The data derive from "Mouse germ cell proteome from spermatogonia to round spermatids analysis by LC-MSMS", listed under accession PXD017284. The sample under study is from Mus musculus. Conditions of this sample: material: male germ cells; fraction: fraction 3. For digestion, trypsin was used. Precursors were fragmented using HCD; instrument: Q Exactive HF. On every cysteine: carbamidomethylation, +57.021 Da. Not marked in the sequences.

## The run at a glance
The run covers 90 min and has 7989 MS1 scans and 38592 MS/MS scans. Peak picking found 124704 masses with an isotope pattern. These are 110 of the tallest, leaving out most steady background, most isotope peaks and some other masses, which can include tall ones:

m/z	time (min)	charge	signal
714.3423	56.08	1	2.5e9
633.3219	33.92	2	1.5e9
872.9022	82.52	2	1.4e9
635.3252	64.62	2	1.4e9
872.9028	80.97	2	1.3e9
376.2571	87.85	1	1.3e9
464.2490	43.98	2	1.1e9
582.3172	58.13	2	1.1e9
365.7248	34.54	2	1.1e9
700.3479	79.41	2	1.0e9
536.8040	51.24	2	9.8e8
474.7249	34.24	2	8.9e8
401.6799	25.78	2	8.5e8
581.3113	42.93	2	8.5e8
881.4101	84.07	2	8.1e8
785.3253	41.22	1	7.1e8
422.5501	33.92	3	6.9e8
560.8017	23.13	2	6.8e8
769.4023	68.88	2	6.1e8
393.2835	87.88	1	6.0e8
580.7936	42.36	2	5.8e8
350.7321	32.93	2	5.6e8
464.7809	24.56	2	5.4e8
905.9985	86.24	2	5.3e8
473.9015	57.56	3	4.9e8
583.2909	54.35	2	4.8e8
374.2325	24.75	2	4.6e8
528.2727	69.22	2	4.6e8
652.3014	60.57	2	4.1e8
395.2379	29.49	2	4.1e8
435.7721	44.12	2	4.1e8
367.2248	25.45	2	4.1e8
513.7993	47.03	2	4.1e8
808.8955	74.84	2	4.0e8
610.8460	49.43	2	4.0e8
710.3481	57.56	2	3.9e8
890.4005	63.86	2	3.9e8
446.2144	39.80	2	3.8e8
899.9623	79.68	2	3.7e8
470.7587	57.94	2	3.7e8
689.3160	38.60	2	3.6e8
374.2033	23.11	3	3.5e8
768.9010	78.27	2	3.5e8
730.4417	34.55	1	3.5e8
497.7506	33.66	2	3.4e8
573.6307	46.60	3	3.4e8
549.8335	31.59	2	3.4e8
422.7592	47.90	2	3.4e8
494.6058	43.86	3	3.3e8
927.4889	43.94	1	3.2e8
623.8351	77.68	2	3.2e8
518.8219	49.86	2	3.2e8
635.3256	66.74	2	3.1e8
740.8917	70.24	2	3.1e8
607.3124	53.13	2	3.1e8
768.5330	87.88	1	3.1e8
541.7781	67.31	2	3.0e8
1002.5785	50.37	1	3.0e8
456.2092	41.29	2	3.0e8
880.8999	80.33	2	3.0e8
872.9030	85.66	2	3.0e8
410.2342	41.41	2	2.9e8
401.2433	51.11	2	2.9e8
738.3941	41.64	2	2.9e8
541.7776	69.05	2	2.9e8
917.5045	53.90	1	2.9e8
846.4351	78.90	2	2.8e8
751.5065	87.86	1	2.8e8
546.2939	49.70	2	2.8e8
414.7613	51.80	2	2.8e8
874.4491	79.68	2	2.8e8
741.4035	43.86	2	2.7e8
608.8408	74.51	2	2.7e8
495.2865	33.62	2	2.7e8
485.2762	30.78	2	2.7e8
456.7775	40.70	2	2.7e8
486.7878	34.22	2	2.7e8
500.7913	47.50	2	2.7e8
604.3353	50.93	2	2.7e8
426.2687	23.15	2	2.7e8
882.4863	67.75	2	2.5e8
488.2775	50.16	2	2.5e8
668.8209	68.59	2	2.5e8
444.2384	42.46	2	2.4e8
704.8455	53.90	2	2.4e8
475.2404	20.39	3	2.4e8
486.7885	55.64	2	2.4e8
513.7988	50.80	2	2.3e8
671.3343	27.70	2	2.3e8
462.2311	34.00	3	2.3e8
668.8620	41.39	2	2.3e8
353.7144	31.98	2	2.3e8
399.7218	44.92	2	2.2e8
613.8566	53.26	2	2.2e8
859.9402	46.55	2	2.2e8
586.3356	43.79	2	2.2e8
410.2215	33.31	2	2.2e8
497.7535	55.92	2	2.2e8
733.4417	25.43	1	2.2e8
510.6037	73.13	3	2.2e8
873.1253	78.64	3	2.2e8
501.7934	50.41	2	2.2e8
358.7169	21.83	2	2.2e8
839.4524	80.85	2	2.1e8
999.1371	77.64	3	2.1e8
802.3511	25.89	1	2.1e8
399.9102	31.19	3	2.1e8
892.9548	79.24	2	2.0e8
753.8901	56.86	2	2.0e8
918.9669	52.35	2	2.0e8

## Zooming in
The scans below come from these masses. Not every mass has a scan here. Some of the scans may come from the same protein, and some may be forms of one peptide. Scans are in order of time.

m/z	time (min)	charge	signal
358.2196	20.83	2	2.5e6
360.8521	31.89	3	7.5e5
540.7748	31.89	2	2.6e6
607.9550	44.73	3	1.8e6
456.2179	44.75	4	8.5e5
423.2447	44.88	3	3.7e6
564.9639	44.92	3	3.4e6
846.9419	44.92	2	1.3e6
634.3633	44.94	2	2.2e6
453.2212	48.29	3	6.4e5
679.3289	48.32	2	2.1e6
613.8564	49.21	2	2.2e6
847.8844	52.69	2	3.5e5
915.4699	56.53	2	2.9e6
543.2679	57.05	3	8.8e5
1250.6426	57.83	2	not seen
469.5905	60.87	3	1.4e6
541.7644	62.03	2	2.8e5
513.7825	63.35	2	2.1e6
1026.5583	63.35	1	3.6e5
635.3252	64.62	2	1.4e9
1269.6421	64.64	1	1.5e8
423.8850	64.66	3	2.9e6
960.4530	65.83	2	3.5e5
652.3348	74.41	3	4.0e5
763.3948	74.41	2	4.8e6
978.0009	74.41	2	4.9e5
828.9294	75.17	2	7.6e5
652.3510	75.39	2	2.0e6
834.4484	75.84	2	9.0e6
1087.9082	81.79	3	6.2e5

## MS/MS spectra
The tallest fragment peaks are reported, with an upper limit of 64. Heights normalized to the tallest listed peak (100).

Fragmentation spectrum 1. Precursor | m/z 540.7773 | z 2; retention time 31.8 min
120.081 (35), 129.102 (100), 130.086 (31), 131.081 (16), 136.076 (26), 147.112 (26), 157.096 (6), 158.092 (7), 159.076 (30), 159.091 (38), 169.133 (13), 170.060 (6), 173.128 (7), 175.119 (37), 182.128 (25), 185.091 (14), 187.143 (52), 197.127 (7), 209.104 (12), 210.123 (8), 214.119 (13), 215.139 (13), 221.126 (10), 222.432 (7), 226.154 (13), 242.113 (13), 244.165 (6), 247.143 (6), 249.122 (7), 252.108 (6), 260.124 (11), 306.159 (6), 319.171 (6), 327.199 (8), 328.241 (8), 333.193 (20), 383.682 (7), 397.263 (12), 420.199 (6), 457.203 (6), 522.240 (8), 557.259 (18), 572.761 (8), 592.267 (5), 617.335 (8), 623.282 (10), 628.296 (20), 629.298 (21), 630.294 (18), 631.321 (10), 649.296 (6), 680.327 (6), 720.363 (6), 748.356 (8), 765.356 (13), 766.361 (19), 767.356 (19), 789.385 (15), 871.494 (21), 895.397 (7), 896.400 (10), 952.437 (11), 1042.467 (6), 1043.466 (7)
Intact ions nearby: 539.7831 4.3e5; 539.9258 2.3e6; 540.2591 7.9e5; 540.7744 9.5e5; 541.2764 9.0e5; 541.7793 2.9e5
Candidate: KYGN(deam)ANVWK
Assignment confidence: 0.90
Competing matches: KYGNAN(deam)VWK (confidence 0.05)
Source protein: Serine/threonine-protein phosphatase 2A catalytic subunit alpha isoform (Ppp2ca, P63330) (or a close relative)
Marked peaks under the best match:
129.102: y1-H2O
130.086: y1-NH3
136.076: imm Y
147.112: y1
159.091: imm W
333.193: y2
617.335: y5
649.296: b6
720.363: a7
748.356: b7
789.385: y7
952.437: y8

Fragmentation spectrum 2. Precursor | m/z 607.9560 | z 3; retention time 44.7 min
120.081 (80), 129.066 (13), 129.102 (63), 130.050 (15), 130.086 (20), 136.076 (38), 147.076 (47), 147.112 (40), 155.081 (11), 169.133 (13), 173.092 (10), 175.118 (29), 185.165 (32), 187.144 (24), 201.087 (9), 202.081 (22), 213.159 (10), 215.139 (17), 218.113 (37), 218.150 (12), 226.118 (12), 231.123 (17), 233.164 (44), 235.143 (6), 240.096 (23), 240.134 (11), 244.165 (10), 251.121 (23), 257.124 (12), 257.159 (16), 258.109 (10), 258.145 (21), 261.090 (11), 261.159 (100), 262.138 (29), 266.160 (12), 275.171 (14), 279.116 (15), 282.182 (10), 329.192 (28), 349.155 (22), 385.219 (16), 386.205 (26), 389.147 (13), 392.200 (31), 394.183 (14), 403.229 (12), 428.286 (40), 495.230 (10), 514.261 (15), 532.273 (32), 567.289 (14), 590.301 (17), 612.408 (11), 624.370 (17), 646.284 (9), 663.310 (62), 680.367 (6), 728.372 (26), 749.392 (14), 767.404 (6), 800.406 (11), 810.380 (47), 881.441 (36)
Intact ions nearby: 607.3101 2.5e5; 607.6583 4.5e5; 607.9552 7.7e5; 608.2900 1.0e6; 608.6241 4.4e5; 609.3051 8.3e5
Candidate: KHAETLSNMFMEQQK
Assignment confidence: 0.99
Source protein: X-linked lymphocyte-regulated protein 3B (Xlr3b, Q6P205) (or a close relative)
Marked peaks:
120.081: imm F
129.102: y1-H2O
130.086: y1-NH3
147.112: y1
257.159: y2-H2O
258.145: y2-NH3
266.160: b2
275.171: y2
385.219: y3-H2O
386.205: y3-NH3
389.147: internal MEQ
403.229: y3
514.261: y4-H2O
532.273: y4
567.289: b5
646.284: y5-NH3
663.310: y5
680.367: b6
749.392: b7-H2O
767.404: b7
810.380: y6
881.441: b8

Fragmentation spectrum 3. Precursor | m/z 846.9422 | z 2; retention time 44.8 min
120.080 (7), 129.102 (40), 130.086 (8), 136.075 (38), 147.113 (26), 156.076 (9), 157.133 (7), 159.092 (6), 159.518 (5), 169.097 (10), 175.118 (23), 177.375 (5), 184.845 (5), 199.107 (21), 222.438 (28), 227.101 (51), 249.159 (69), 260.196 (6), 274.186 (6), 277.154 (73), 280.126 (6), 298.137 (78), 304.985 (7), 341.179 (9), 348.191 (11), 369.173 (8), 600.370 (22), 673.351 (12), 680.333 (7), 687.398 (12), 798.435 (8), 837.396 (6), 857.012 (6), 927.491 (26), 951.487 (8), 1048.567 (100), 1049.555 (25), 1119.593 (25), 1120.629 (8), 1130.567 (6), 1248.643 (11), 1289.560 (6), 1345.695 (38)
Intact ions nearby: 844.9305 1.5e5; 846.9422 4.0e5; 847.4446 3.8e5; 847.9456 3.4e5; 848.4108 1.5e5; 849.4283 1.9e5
Candidate: IYAPEAPYTSPDKLK
Assignment confidence: 0.99
Source protein: Sister chromatid cohesion protein PDS5 homolog B (Pds5b, Q4VA53)
Marked peaks:
129.102: y1-H2O
130.086: y1-NH3
136.075: imm Y
147.113: y1
169.097: internal AP
199.107: internal PE-CO
227.101: internal PE
249.159: a2
260.196: y2
277.154: b2
280.126: internal APE-H2O
298.137: internal APE
341.179: internal PDK
348.191: b3
369.173: internal APEA
600.370: y5
673.351: y12 2+
687.398: y6
1048.567: y9
1119.593: y10
1248.643: y11
1345.695: y12

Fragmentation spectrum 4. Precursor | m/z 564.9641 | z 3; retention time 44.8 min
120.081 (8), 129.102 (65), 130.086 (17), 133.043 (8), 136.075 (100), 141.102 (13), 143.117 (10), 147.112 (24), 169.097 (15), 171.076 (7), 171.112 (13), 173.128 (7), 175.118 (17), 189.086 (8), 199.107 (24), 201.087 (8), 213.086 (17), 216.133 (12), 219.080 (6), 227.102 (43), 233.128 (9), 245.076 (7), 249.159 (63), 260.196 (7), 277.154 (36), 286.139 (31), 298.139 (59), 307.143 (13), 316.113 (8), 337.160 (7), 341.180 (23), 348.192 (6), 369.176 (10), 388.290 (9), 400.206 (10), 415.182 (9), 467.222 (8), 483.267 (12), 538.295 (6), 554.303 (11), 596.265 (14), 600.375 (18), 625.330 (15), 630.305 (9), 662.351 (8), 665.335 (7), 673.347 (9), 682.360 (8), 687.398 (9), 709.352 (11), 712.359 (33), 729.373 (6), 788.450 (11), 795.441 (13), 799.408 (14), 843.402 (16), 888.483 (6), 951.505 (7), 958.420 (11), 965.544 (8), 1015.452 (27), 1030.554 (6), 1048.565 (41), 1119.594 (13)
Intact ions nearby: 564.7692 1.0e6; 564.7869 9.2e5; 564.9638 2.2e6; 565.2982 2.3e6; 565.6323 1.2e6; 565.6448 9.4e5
Same neutral mass as scan 3, in a different charge state and at about the same time. Recurring here: that scan's b3, y1, y2, y5, y6, y9, y10 and y12 2+.
Candidate: IYAPEAPYTSPDKLK
Assignment confidence: 0.99
Source protein: Sister chromatid cohesion protein PDS5 homolog B (Pds5b, Q4VA53)
Marked peaks:
129.102: y1-H2O
130.086: y1-NH3
136.075: imm Y
147.112: y1
249.159: a2
260.196: y2
277.154: b2
286.139: internal TSP
298.139: internal APE
341.180: internal PDK
348.192: b3
369.176: internal APEA
388.290: y3
600.375: y5
673.347: y12 2+
687.398: y6
788.450: y7
951.505: y8
1030.554: y9-H2O
1048.565: y9
1119.594: y10
Another precursor seems to contribute: SKVDEAVAVLQAHQAK, 3+, precursor 565.31. Ions: b2 216.133, y4 483.267, y5 554.303, b6 630.305, y6 682.360, b7 729.373, y7 795.441, y9 965.544

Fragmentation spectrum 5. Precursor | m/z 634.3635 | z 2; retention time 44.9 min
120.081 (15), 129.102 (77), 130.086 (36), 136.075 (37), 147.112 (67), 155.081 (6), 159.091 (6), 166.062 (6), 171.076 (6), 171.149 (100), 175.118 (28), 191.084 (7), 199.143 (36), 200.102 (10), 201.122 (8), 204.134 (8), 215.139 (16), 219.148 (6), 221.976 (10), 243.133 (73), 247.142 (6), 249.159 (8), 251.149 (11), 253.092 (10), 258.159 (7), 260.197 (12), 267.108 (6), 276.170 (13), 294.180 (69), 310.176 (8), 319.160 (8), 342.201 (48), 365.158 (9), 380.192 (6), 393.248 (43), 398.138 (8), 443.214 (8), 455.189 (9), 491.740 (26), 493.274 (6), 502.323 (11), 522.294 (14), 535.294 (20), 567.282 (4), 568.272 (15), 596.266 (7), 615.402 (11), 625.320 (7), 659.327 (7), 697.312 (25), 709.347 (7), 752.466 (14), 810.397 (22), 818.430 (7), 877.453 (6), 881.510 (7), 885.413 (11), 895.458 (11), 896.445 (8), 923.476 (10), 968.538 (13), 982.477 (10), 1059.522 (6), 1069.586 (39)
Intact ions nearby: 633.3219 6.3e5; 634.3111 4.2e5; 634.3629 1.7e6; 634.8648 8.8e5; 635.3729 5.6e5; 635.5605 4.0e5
Candidate: VVTSEHLELLK
Assignment confidence: 0.99
Source protein: Aprataxin (Aptx, Q7TQC5)
Marked peaks:
129.102: y1-H2O
130.086: y1-NH3
147.112: y1
171.149: a2
199.143: b2
260.197: y2
380.192: internal EHL
455.189: internal TSEH
493.274: internal HLEL
502.323: y4
535.294: y9 2+
615.402: y5
752.466: y6
881.510: y7
895.458: b8
968.538: y8
1069.586: y9

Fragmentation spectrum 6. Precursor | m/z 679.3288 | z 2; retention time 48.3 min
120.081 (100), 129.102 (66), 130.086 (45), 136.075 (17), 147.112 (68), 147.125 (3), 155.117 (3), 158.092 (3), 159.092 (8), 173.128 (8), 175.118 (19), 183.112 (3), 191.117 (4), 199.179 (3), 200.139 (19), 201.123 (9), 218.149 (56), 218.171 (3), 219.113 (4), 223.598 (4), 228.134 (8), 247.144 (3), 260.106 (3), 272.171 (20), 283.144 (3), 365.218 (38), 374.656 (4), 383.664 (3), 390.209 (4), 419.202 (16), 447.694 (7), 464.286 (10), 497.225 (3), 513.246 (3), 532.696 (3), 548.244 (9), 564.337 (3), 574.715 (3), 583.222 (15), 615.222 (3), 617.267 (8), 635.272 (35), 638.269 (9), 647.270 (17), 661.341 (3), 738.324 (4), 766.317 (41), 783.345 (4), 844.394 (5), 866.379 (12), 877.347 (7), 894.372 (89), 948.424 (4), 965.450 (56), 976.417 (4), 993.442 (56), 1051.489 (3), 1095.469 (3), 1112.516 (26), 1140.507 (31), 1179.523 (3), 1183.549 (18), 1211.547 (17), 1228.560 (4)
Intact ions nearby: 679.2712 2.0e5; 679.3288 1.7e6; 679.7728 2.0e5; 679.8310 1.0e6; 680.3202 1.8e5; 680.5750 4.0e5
Candidate: RFDESMQVFAK
Assignment confidence: 0.99
Source protein: Vam6/Vps39-like protein (Vps39, Q8R5L3)
Marked peaks:
120.081: imm F
129.102: y1-H2O
130.086: y1-NH3
147.112: y1
191.117: internal FA-CO
200.139: y2-H2O
201.123: y2-NH3
218.149: y2
219.113: internal FA
228.134: internal QV
247.144: internal VF
260.106: internal MQ
365.218: y3
374.656: b6-H2O 2+
383.664: b6 2+
419.202: b3
447.694: b7 2+
464.286: y4
497.225: b8 2+
548.244: b4
617.267: b5-H2O
635.272: b5
738.324: a6
766.317: b6
866.379: a7
877.347: b7-NH3
894.372: b7
965.450: a8
976.417: b8-NH3
993.442: b8
1112.516: a9
1140.507: b9
1183.549: y10-H2O
1211.547: b10

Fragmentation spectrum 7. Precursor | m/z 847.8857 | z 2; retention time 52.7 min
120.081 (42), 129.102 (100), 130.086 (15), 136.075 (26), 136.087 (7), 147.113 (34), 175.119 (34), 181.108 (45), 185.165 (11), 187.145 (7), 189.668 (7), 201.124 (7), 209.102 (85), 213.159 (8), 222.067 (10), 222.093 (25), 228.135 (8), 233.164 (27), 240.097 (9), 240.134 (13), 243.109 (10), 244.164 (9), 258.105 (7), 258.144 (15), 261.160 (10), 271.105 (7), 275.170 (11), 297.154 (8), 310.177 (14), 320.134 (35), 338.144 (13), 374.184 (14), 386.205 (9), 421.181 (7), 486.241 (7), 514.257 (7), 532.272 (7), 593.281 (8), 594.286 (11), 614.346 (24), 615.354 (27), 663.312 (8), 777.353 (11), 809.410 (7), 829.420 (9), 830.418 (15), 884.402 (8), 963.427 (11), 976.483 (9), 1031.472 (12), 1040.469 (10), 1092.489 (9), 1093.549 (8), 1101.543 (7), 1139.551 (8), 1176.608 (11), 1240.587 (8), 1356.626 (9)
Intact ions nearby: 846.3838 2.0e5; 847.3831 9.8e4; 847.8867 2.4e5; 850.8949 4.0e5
Candidate: HAETLSNMFMEQQK as its M+1 isotope
Assignment confidence: 0.99
Source protein: X-linked lymphocyte-regulated protein 3B (Xlr3b, Q6P205) (or a close relative)
Marked peaks:
120.081: imm F
129.102: y1-H2O
130.086: y1-NH3
147.113: y1
181.108: a2
209.102: b2
258.144: y2-NH3
275.170: y2
320.134: b3-H2O
338.144: b3
386.205: y3-NH3
421.181: b4-H2O
514.257: y4-H2O
532.272: y4
663.312: y5
884.402: b8
1031.472: b9
1356.626: y11

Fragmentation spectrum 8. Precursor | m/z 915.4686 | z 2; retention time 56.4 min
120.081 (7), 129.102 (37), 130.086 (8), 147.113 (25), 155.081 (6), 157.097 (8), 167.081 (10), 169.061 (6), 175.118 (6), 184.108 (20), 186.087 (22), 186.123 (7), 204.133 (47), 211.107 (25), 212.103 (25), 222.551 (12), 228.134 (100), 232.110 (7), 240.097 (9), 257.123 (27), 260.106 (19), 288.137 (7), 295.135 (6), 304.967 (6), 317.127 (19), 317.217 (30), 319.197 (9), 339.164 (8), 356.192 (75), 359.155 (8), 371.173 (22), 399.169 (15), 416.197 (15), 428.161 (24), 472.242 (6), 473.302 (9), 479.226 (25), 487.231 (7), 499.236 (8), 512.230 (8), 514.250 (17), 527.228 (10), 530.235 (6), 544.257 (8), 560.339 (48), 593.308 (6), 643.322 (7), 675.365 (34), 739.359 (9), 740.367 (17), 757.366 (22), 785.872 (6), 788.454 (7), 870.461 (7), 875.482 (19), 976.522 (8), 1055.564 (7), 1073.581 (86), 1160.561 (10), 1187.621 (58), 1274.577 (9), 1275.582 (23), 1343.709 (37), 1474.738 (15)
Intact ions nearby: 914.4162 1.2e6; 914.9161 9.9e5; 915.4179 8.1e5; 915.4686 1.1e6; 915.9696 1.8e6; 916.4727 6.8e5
Candidate: VQQMGVNPTSIDSGVIGK
Assignment confidence: 0.99
Source protein: Aprataxin (Aptx, Q7TQC5)
Marked peaks:
129.102: y1-H2O
130.086: y1-NH3
147.113: y1
157.097: internal GV
184.108: internal NP-CO
186.123: y2-H2O
204.133: y2
211.107: b2-NH3
212.103: internal NP
228.134: b2
232.110: internal QM-CO
257.123: internal QQ
260.106: internal QM
288.137: internal MGV
317.127: internal QMG
317.217: y3
339.164: b3-NH3
356.192: b3
359.155: internal DSGV
416.197: internal QMGV
473.302: y5
487.231: b4
514.250: internal PTSID
527.228: b5-NH3
544.257: b5
560.339: y6
643.322: b6
675.365: y7
739.359: b7-H2O
757.366: b7
788.454: y8
875.482: y9
976.522: y10
1055.564: y11-H2O
1073.581: y11
1187.621: y12
1343.709: y14
1474.738: y15

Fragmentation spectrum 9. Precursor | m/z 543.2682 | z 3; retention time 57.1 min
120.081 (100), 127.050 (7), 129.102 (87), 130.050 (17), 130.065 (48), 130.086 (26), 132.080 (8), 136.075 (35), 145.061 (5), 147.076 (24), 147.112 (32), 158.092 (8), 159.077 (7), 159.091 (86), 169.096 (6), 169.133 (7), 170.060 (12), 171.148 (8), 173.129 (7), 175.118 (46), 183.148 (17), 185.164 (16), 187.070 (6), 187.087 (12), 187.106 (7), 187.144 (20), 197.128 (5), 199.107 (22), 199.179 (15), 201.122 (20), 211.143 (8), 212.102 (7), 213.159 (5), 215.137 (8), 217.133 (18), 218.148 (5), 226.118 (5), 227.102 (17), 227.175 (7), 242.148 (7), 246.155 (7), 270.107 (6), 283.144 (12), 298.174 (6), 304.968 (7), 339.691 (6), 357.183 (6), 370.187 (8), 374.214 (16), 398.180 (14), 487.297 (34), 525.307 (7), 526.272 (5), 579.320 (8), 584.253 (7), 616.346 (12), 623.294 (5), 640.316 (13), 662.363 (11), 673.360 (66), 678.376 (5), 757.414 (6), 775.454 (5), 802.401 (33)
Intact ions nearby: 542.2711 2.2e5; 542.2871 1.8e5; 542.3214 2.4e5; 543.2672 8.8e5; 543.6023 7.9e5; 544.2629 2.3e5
Candidate: KNPGGWWEGELQAR
Assignment confidence: 0.99
Source protein: Intersectin-1 (Itsn1, Q9Z0R4)
Marked peaks:
158.092: y1-NH3
159.091: imm W
175.118: y1
212.102: internal PGG
226.118: b2-NH3
246.155: y2
357.183: y3-NH3
374.214: y3
398.180: internal PGGW
487.297: y4
623.294: b6-NH3
640.316: b6
673.360: y6
802.401: y7

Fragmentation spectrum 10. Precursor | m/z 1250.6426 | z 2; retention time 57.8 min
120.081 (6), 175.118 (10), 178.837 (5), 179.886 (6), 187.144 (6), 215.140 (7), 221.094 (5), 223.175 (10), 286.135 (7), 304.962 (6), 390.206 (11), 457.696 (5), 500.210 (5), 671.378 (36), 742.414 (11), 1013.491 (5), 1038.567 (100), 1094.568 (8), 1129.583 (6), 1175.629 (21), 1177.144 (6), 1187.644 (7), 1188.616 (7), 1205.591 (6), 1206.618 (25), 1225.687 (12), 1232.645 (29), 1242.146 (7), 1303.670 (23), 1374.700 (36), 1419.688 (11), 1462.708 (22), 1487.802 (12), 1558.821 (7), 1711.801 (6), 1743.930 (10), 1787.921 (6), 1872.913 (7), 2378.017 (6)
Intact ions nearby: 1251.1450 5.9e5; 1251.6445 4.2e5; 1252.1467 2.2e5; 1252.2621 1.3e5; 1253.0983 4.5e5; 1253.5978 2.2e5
Candidate: VGELTQEANALAAGHPAQAPAINTR
Assignment confidence: 0.99
Source protein: Spectrin beta chain (Sptbn2, Q68FG2)
Marked peaks:
175.118: y1
286.135: b3
390.206: y3
671.378: y6
742.414: y7
1013.491: b10
1038.567: y10
1175.629: y11
1232.645: y12
1242.146: prec-NH3 2+
1303.670: y13
1374.700: y14
1462.708: b15
1487.802: y15
1558.821: y16
1743.930: y18

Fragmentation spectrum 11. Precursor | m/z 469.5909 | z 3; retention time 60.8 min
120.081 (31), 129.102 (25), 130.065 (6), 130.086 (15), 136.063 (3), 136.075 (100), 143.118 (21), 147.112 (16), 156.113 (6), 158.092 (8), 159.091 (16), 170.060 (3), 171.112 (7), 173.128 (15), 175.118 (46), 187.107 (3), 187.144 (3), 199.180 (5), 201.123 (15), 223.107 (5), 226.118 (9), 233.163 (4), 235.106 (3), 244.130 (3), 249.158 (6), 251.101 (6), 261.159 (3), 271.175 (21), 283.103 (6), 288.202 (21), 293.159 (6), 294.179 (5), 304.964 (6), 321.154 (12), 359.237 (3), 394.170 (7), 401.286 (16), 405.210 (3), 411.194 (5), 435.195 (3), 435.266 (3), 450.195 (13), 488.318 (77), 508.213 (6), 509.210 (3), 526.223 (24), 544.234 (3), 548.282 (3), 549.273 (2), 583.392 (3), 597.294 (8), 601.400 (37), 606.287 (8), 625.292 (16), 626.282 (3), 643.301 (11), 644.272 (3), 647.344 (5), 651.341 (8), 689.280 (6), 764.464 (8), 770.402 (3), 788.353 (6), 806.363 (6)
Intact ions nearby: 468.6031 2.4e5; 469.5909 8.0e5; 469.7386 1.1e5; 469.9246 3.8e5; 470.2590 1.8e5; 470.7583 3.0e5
Candidate: EGNKDVYLSLLR
Assignment confidence: 0.99
Source protein: Vam6/Vps39-like protein (Vps39, Q8R5L3)
Marked peaks:
136.075: imm Y
158.092: y1-NH3
173.128: internal LS-CO
175.118: y1
201.123: internal LS
244.130: internal KD
271.175: y2-NH3
283.103: b3-H2O
288.202: y2
401.286: y3
411.194: b4-H2O
488.318: y4
526.223: b5-H2O
544.234: b5
583.392: y5-H2O
601.400: y5
625.292: b6-H2O
626.282: b6-NH3
643.301: b6
764.464: y6
788.353: b7-H2O
806.363: b7

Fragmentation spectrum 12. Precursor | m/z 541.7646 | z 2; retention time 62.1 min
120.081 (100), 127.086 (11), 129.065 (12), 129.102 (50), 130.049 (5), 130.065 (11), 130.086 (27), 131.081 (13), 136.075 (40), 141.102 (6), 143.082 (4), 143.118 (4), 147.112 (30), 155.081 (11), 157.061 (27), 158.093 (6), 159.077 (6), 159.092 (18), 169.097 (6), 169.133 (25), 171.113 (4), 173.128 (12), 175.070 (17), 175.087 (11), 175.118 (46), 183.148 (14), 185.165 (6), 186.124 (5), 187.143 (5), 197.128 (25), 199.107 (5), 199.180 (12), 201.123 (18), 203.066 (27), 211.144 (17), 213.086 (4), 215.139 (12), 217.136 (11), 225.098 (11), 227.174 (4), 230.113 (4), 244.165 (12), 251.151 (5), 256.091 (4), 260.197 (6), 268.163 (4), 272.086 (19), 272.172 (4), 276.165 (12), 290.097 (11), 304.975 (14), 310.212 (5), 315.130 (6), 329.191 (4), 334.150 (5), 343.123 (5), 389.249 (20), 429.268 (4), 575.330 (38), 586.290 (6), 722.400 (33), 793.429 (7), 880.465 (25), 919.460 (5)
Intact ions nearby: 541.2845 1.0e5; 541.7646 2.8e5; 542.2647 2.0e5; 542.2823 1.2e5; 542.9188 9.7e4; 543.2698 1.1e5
Candidate: SDSAFWLTR
Assignment confidence: 0.99
Source protein: F-box only protein 47 (Fbxo47, A2A6H3)
Marked peaks:
120.081: imm F
131.081: internal SA-CO
158.093: y1-NH3
159.077: internal SA
159.092: imm W
175.070: a2
175.118: y1
187.143: internal LT-CO
197.128: internal LT-H2O
203.066: b2
215.139: internal LT
272.086: b3-H2O
276.165: y2
290.097: b3
343.123: b4-H2O
389.249: y3
575.330: y4
722.400: y5
793.429: y6
880.465: y7

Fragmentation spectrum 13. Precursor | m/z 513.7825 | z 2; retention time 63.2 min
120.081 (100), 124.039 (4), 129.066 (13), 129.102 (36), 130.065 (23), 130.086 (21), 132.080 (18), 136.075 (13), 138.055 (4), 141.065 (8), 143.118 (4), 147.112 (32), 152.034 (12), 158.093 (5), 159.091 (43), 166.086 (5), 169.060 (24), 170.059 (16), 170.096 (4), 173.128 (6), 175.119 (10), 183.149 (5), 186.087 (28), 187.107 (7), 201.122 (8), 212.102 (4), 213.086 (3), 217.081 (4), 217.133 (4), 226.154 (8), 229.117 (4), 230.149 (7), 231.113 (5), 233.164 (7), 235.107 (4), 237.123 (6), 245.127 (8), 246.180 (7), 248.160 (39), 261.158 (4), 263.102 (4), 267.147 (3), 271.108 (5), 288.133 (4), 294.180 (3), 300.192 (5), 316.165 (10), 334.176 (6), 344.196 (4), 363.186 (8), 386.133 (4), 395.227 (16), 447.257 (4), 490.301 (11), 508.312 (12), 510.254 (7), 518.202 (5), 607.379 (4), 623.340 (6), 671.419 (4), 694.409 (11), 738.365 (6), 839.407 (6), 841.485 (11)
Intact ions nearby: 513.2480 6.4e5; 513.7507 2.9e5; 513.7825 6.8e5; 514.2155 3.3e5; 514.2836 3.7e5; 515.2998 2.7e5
Candidate: GQFSVLFTK
Assignment confidence: 0.99
Source protein: Alpha-2-HS-glycoprotein (AHSG, P12763, Bos taurus), a common contaminant
Marked peaks:
120.081: imm F
129.102: y1-H2O
130.086: y1-NH3
147.112: y1
158.093: a2
169.060: b2-NH3
186.087: b2
187.107: internal SV
230.149: y2-H2O
233.164: internal LF-CO
235.107: internal FS
248.160: y2
261.158: internal LF
300.192: internal SVL
316.165: internal FSV-H2O
334.176: internal FSV
395.227: y3
447.257: internal FSVL
490.301: y4-H2O
508.312: y4
607.379: y5
694.409: y6
841.485: y7

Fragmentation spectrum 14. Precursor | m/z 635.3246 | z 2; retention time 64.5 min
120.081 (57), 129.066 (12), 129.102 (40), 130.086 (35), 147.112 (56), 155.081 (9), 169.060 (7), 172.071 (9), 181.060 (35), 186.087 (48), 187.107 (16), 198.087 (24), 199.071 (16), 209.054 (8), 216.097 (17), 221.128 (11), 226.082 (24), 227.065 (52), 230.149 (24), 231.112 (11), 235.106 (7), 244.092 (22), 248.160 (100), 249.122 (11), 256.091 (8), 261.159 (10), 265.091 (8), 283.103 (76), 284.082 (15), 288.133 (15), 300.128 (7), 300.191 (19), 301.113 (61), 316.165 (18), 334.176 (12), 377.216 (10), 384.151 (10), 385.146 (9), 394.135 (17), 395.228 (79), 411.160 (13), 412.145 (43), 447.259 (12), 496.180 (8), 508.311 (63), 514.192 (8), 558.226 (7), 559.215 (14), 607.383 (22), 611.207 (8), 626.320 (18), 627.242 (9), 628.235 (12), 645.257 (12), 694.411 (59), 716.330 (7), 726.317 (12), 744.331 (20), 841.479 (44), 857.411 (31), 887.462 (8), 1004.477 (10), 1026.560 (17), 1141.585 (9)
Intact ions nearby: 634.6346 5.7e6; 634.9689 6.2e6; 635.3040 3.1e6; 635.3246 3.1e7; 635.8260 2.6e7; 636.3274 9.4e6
Compared with scan 13, this peptide measures about 243.08 Da heavier. The peaks in common include scan 13's y1, y2, y3, y4, y5, y6 and y7.
Candidate: QDGQFSVLFTK
Assignment confidence: 0.99
Source protein: Alpha-2-HS-glycoprotein (AHSG, P12763, Bos taurus), a common contaminant
Marked peaks:
120.081: imm F
129.102: y1-H2O
130.086: y1-NH3
147.112: y1
186.087: internal GQ
187.107: internal SV
216.097: a2
221.128: internal FT-CO
226.082: b2-H2O
227.065: b2-NH3
230.149: y2-H2O
231.112: internal FT-H2O
235.106: internal FS
244.092: b2
248.160: y2
249.122: internal FT
261.159: internal LF
283.103: b3-H2O
300.191: internal SVL
301.113: b3
316.165: internal FSV-H2O
334.176: internal FSV
377.216: y3-H2O
395.228: y3
411.160: b4-H2O
412.145: b4-NH3
447.259: internal FSVL
508.311: y4
558.226: b5-H2O
559.215: b5-NH3
607.383: y5
626.320: prec-H2O 2+
645.257: b6-H2O
694.411: y6
744.331: b7-H2O
841.479: y7
857.411: b8-H2O
1004.477: b9-H2O
1026.560: y9
1141.585: y10

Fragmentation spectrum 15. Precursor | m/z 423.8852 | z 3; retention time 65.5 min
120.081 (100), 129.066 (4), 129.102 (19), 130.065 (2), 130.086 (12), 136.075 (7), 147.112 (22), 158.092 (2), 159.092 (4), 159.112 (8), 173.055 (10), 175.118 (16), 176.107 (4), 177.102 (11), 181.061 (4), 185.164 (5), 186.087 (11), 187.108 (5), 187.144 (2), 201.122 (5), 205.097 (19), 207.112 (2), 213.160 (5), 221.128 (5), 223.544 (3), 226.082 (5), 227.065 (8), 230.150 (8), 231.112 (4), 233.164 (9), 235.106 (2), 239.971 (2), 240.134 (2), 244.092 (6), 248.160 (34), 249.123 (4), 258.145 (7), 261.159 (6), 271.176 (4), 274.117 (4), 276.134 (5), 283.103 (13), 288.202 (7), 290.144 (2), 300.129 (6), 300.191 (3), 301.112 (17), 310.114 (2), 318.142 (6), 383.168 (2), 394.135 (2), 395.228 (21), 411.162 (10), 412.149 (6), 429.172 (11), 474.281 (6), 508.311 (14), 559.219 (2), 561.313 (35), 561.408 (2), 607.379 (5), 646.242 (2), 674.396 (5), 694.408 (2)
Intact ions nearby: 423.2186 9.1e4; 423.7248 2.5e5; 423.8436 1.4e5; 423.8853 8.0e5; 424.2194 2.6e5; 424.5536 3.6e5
Same neutral mass as scan 14, in a different charge state. Recurring here: that scan's b2, b3, y1, y2, y3, y4, y5 and y6.
Candidate: QDGQFSVLFTK
Assignment confidence: 0.99
Source protein: Alpha-2-HS-glycoprotein (AHSG, P12763, Bos taurus), a common contaminant
Marked peaks:
120.081: imm F
129.102: y1-H2O
130.086: y1-NH3
147.112: y1
158.092: internal GQ-CO
159.112: internal SV-CO
173.055: internal DG
185.164: internal VL-CO
186.087: internal GQ
187.108: internal SV
207.112: internal FS-CO
213.160: internal VL
221.128: internal FT-CO
226.082: b2-H2O
227.065: b2-NH3
230.150: y2-H2O
231.112: internal FT-H2O
233.164: internal LF-CO
235.106: internal FS
244.092: b2
248.160: y2
249.123: internal FT
261.159: internal LF
276.134: internal QF
283.103: b3-H2O
300.191: internal SVL
301.112: b3
395.228: y3
411.162: b4-H2O
412.149: b4-NH3
429.172: b4
508.311: y4
607.379: y5
646.242: b6-NH3
694.408: y6

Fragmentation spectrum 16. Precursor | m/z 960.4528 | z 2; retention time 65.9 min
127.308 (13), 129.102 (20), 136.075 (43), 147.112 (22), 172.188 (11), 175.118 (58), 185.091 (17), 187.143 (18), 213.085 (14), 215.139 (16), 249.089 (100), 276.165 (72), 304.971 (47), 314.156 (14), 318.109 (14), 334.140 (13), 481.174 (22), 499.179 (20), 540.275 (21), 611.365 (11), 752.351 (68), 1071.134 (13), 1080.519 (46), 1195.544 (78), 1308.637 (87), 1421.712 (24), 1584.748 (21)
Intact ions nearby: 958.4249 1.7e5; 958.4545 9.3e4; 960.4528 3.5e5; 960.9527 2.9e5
Candidate: M(ox)TSYIIDSLQPDTTYR
Assignment confidence: 0.99
Source protein: Fibronectin type-III domain-containing protein 3A (Fndc3a, Q8BX90)
Marked peaks:
136.075: imm Y
175.118: y1
185.091: b2-CH4SO
213.085: internal PD
249.089: b2
318.109: b3-H2O
481.174: b4-H2O
499.179: b4
540.275: y4
752.351: y6
1080.519: y9
1195.544: y10
1308.637: y11
1421.712: y12
1584.748: y13

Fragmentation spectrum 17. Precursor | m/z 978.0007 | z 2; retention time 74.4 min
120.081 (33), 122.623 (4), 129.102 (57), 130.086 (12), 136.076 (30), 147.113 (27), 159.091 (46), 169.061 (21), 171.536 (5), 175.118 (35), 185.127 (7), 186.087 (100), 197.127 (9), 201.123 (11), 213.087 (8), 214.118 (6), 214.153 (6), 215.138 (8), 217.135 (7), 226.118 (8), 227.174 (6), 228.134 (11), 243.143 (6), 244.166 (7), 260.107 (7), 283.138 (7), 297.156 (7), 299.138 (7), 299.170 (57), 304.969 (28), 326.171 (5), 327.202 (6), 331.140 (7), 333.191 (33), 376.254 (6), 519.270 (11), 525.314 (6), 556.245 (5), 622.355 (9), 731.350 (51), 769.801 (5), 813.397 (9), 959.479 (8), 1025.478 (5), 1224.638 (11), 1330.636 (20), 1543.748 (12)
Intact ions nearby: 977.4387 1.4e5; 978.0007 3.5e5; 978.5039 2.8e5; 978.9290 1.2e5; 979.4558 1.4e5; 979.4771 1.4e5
Candidate: GQIINVLNKEDPDWWK
Assignment confidence: 0.99
Source protein: Intersectin-1 (Itsn1, Q9Z0R4)
Marked peaks:
129.102: y1-H2O
130.086: y1-NH3
147.113: y1
159.091: imm W
169.061: b2-NH3
186.087: b2
213.087: internal DP
214.118: internal NV
227.174: internal II
228.134: internal IN
243.143: internal NK
299.170: b3
327.202: internal INV
333.191: y2
519.270: y3
731.350: y5
1330.636: y10
1543.748: y12

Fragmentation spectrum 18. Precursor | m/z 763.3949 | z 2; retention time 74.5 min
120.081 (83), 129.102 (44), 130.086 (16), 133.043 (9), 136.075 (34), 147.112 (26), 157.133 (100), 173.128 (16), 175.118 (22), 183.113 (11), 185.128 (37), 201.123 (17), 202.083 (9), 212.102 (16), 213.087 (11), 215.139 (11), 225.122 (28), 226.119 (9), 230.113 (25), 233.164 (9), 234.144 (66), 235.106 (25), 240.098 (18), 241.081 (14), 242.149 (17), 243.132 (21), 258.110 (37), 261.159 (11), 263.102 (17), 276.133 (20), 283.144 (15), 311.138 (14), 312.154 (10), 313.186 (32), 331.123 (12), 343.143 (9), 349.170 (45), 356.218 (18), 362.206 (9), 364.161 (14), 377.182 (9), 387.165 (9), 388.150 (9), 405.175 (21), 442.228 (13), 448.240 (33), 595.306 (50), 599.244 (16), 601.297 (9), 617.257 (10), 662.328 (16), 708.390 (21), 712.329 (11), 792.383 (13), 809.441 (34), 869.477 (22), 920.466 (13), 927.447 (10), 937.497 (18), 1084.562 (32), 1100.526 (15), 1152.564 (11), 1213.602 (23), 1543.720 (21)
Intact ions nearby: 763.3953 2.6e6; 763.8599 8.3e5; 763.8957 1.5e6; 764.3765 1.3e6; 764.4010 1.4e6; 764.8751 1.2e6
Candidate: AIQEFQTLFVDSK
Assignment confidence: 0.99
Source protein: Acyl-coenzyme A thioesterase THEM4 (Them4, Q3UUI3)
Marked peaks:
120.081: imm F
129.102: y1-H2O
130.086: y1-NH3
147.112: y1
157.133: a2
185.128: b2
212.102: internal QT-H2O
215.139: internal TL
230.113: internal QT
233.164: internal LF-CO
234.144: y2
240.098: internal QE-H2O
242.149: internal IQ
258.110: internal QE
261.159: internal LF
276.133: internal FQ
313.186: b3
349.170: y3
362.206: internal TLF
377.182: internal FQT
387.165: internal QEF-H2O
405.175: internal QEF
442.228: b4
448.240: y4
595.306: y5
662.328: y11-H2O 2+
708.390: y6
809.441: y7
920.466: y8-NH3
937.497: y8
1084.562: y9
1213.602: y10

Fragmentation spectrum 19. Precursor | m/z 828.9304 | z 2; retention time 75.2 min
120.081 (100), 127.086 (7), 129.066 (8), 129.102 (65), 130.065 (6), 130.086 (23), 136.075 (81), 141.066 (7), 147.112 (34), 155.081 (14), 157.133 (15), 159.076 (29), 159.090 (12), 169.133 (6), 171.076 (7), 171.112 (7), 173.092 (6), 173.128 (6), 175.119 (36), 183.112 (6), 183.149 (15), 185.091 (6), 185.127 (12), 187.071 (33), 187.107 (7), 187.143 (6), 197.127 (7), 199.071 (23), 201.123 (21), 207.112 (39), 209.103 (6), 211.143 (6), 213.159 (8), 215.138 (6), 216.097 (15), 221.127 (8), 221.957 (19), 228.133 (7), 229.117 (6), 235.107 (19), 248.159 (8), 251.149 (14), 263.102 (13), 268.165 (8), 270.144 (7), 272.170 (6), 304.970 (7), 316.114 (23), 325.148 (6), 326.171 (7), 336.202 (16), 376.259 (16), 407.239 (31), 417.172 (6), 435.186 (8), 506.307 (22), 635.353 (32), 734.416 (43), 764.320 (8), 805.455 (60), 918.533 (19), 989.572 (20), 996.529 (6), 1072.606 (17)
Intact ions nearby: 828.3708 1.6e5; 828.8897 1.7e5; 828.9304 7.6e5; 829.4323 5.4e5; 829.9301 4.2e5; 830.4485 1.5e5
Candidate: VVHAVEVALATFNAES
Assignment confidence: 0.99
Source protein: Alpha-2-HS-glycoprotein (AHSG, P12763, Bos taurus), a common contaminant
Marked peaks:
120.081: imm F
336.202: b3
407.239: b4
506.307: b5
635.353: b6
734.416: b7
805.455: b8
918.533: b9
989.572: b10
1072.606: b11-H2O

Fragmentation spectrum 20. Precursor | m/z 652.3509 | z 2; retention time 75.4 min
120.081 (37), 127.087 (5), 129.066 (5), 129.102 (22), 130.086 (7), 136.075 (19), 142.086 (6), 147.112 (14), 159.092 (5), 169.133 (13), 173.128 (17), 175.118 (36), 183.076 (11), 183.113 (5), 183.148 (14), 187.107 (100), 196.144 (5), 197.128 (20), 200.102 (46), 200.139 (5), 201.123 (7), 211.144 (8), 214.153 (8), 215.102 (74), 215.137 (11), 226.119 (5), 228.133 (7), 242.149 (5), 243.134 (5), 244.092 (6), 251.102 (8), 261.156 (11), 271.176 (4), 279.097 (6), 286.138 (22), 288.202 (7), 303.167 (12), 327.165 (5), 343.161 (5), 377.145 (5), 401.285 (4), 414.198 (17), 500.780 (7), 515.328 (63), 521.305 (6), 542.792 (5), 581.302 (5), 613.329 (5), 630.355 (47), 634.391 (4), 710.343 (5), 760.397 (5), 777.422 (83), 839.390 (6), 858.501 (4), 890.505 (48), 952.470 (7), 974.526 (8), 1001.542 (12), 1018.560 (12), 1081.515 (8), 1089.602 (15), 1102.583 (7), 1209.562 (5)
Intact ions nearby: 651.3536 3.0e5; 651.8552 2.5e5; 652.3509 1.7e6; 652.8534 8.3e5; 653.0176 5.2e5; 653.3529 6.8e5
Candidate: DVAQIFN(deam)NILR
Assignment confidence: 0.95
Source protein: Calcium-binding protein 39 (Cab39, Q06138)
Marked peaks:
120.081: imm F
175.118: y1
187.107: a2
200.102: internal AQ
200.139: internal NI-CO
214.153: internal QI-CO
215.102: b2
228.133: internal NI
242.149: internal QI
271.176: y2-NH3
286.138: b3
288.202: y2
343.161: internal N(deam)NI
377.145: internal FN(deam)N
401.285: y3
414.198: b4
515.328: y4
613.329: y5-NH3
630.355: y5
760.397: y6-NH3
777.422: y6
890.505: y7
1001.542: y8-NH3
1018.560: y8
1089.602: y9

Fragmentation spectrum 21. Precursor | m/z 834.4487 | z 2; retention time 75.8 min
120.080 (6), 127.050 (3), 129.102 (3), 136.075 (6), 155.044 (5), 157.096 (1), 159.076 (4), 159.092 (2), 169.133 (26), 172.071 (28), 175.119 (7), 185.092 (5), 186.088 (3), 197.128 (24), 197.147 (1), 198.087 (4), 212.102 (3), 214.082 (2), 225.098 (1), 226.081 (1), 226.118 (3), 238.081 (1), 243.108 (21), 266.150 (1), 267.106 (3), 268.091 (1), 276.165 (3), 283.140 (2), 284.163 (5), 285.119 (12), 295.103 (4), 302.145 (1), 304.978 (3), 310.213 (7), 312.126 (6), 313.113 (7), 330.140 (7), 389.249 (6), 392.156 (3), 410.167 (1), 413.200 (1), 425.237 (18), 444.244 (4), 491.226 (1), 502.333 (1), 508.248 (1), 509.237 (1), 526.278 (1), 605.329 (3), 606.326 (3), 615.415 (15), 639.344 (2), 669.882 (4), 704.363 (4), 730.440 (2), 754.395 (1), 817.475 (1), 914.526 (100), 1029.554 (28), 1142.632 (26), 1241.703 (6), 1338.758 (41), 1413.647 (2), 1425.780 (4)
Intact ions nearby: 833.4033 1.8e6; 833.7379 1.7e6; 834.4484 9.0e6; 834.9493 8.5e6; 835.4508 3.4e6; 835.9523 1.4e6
Candidate: GNASPVLDPSDLILTR
Assignment confidence: 0.99
Source protein: GPN-loop GTPase 1 (Gpn1, Q8VCE2)
Marked peaks:
155.044: b2-NH3
157.096: internal SP-CO
159.076: internal AS
169.133: internal PV-CO
172.071: b2
175.119: y1
185.092: internal SP
186.088: internal NA
197.128: internal PV
225.098: b3-H2O
226.081: b3-NH3
243.108: b3
276.165: y2
302.145: a4
310.213: internal PVL
312.126: b4-H2O
313.113: b4-NH3
330.140: b4
389.249: y3
410.167: b5-NH3
413.200: internal LDPS
425.237: internal PVLD
502.333: y4
508.248: b6-H2O
509.237: b6-NH3
615.415: y5
639.344: b7
669.882: y12 2+
730.440: y6
817.475: y7
914.526: y8
1029.554: y9
1142.632: y10
1241.703: y11
1338.758: y12
1425.780: y13

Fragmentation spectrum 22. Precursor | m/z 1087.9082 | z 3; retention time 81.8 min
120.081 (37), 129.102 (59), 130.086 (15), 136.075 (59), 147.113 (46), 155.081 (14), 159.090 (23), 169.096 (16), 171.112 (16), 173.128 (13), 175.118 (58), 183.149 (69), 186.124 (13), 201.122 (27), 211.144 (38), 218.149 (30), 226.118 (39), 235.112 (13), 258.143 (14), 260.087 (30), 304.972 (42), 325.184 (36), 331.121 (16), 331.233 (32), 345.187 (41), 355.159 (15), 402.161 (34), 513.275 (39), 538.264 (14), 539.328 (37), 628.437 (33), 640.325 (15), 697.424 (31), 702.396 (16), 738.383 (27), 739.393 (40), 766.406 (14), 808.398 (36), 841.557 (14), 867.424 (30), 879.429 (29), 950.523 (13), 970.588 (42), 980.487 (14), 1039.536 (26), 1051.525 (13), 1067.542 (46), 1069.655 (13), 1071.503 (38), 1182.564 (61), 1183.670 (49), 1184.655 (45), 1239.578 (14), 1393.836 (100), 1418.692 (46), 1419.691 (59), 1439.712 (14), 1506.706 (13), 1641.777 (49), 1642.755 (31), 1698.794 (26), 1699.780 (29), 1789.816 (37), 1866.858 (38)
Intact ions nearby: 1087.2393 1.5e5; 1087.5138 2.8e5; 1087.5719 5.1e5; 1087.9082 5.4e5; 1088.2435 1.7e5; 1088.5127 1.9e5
Candidate: STRPAPQESLN(deam)GSLSDGPAPINVENVALLLAK as its M+2 isotope
Assignment confidence: 0.90
Source protein: BLOC-2 complex member HPS5 (Hps5, P59438)
Marked peaks:
129.102: y1-H2O
130.086: y1-NH3
147.113: y1
201.122: y2-NH3
218.149: y2
226.118: internal GPA
258.143: internal GSL
260.087: internal N(deam)GS
325.184: internal PIN
331.233: y3
345.187: b3
355.159: internal PQE
513.275: b5
628.437: y6
697.424: y13 2+
738.383: b7
739.393: b7 13C
841.557: y8
867.424: b8
970.588: y9
1067.542: b10
1069.655: y10
1182.564: b11
1239.578: b12
1393.836: y13
1439.712: b14
1641.777: b16
1698.794: b17
1866.858: b19

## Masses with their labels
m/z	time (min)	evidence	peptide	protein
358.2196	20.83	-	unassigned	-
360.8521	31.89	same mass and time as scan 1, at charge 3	KYGN(deam)ANVWK (site uncertain)	Ppp2ca (or a close relative)
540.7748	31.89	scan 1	KYGN(deam)ANVWK (site uncertain)	Ppp2ca (or a close relative)
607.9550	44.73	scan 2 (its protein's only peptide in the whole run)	KHAETLSNMFMEQQK	Xlr3b (or a close relative) (rests on one peptide)
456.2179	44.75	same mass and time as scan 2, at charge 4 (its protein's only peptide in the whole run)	KHAETLSNMFMEQQK	Xlr3b (or a close relative) (rests on one peptide)
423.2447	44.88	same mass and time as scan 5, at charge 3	VVTSEHLELLK	Aptx
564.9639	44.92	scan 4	IYAPEAPYTSPDKLK	Pds5b
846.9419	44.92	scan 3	IYAPEAPYTSPDKLK	Pds5b
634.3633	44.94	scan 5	VVTSEHLELLK	Aptx
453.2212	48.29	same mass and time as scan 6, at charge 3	RFDESMQVFAK	Vps39
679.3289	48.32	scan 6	RFDESMQVFAK	Vps39
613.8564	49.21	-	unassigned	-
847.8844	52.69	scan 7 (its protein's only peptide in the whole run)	HAETLSNMFMEQQK as its M+1 isotope	Xlr3b (or a close relative) (rests on one peptide)
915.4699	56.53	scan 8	VQQMGVNPTSIDSGVIGK	Aptx
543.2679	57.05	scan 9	KNPGGWWEGELQAR	Itsn1
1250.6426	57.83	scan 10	VGELTQEANALAAGHPAQAPAINTR	Sptbn2
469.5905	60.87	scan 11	EGNKDVYLSLLR	Vps39
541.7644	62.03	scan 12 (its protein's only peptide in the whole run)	SDSAFWLTR	Fbxo47 (rests on one peptide)
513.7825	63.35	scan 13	GQFSVLFTK	AHSG of Bos taurus, a contaminant
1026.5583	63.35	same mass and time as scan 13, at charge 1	GQFSVLFTK	AHSG of Bos taurus, a contaminant
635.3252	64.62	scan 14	QDGQFSVLFTK	AHSG of Bos taurus, a contaminant
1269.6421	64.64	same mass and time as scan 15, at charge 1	QDGQFSVLFTK	AHSG of Bos taurus, a contaminant
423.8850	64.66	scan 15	QDGQFSVLFTK	AHSG of Bos taurus, a contaminant
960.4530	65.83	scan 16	M(ox)TSYIIDSLQPDTTYR	Fndc3a
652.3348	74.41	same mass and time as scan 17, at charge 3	GQIINVLNKEDPDWWK	Itsn1
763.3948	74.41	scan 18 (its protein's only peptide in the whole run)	AIQEFQTLFVDSK	Them4 (rests on one peptide)
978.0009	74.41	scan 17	GQIINVLNKEDPDWWK	Itsn1
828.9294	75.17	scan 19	VVHAVEVALATFNAES	AHSG of Bos taurus, a contaminant
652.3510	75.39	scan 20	DVAQIFN(deam)NILR	Cab39
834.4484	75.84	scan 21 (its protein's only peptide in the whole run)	GNASPVLDPSDLILTR	Gpn1 (rests on one peptide)
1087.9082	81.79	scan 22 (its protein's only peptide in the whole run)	STRPAPQESLN(deam)GSLSDGPAPINVENVALLLAK as its M+2 isotope	Hps5 (rests on one peptide)

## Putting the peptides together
- Scans 2 and 7: 2 peptides of X-linked lymphocyte-regulated protein 3B (Xlr3b, Q6P205). These scans cover residues 137-151 of its 226 residues. Each could also come from a close relative.
- Scans 5 and 8: 2 peptides of Aprataxin (Aptx, Q7TQC5). These scans cover residues 64-81 and 215-225 of its 342 residues.
- Scans 6 and 11: 2 peptides of Vam6/Vps39-like protein (Vps39, Q8R5L3). These scans cover residues 361-371 and 732-743 of its 886 residues.
- Scans 9 and 17: 2 peptides of Intersectin-1 (Itsn1, Q9Z0R4). These scans cover residues 1099-1112 and 1172-1187 of its 1714 residues.
- Scans 13, 14, 15 and 19: 3 peptides of Alpha-2-HS-glycoprotein (AHSG, P12763, Bos taurus), a common contaminant. These scans cover residues 121-131 and 160-175 of its 359 residues.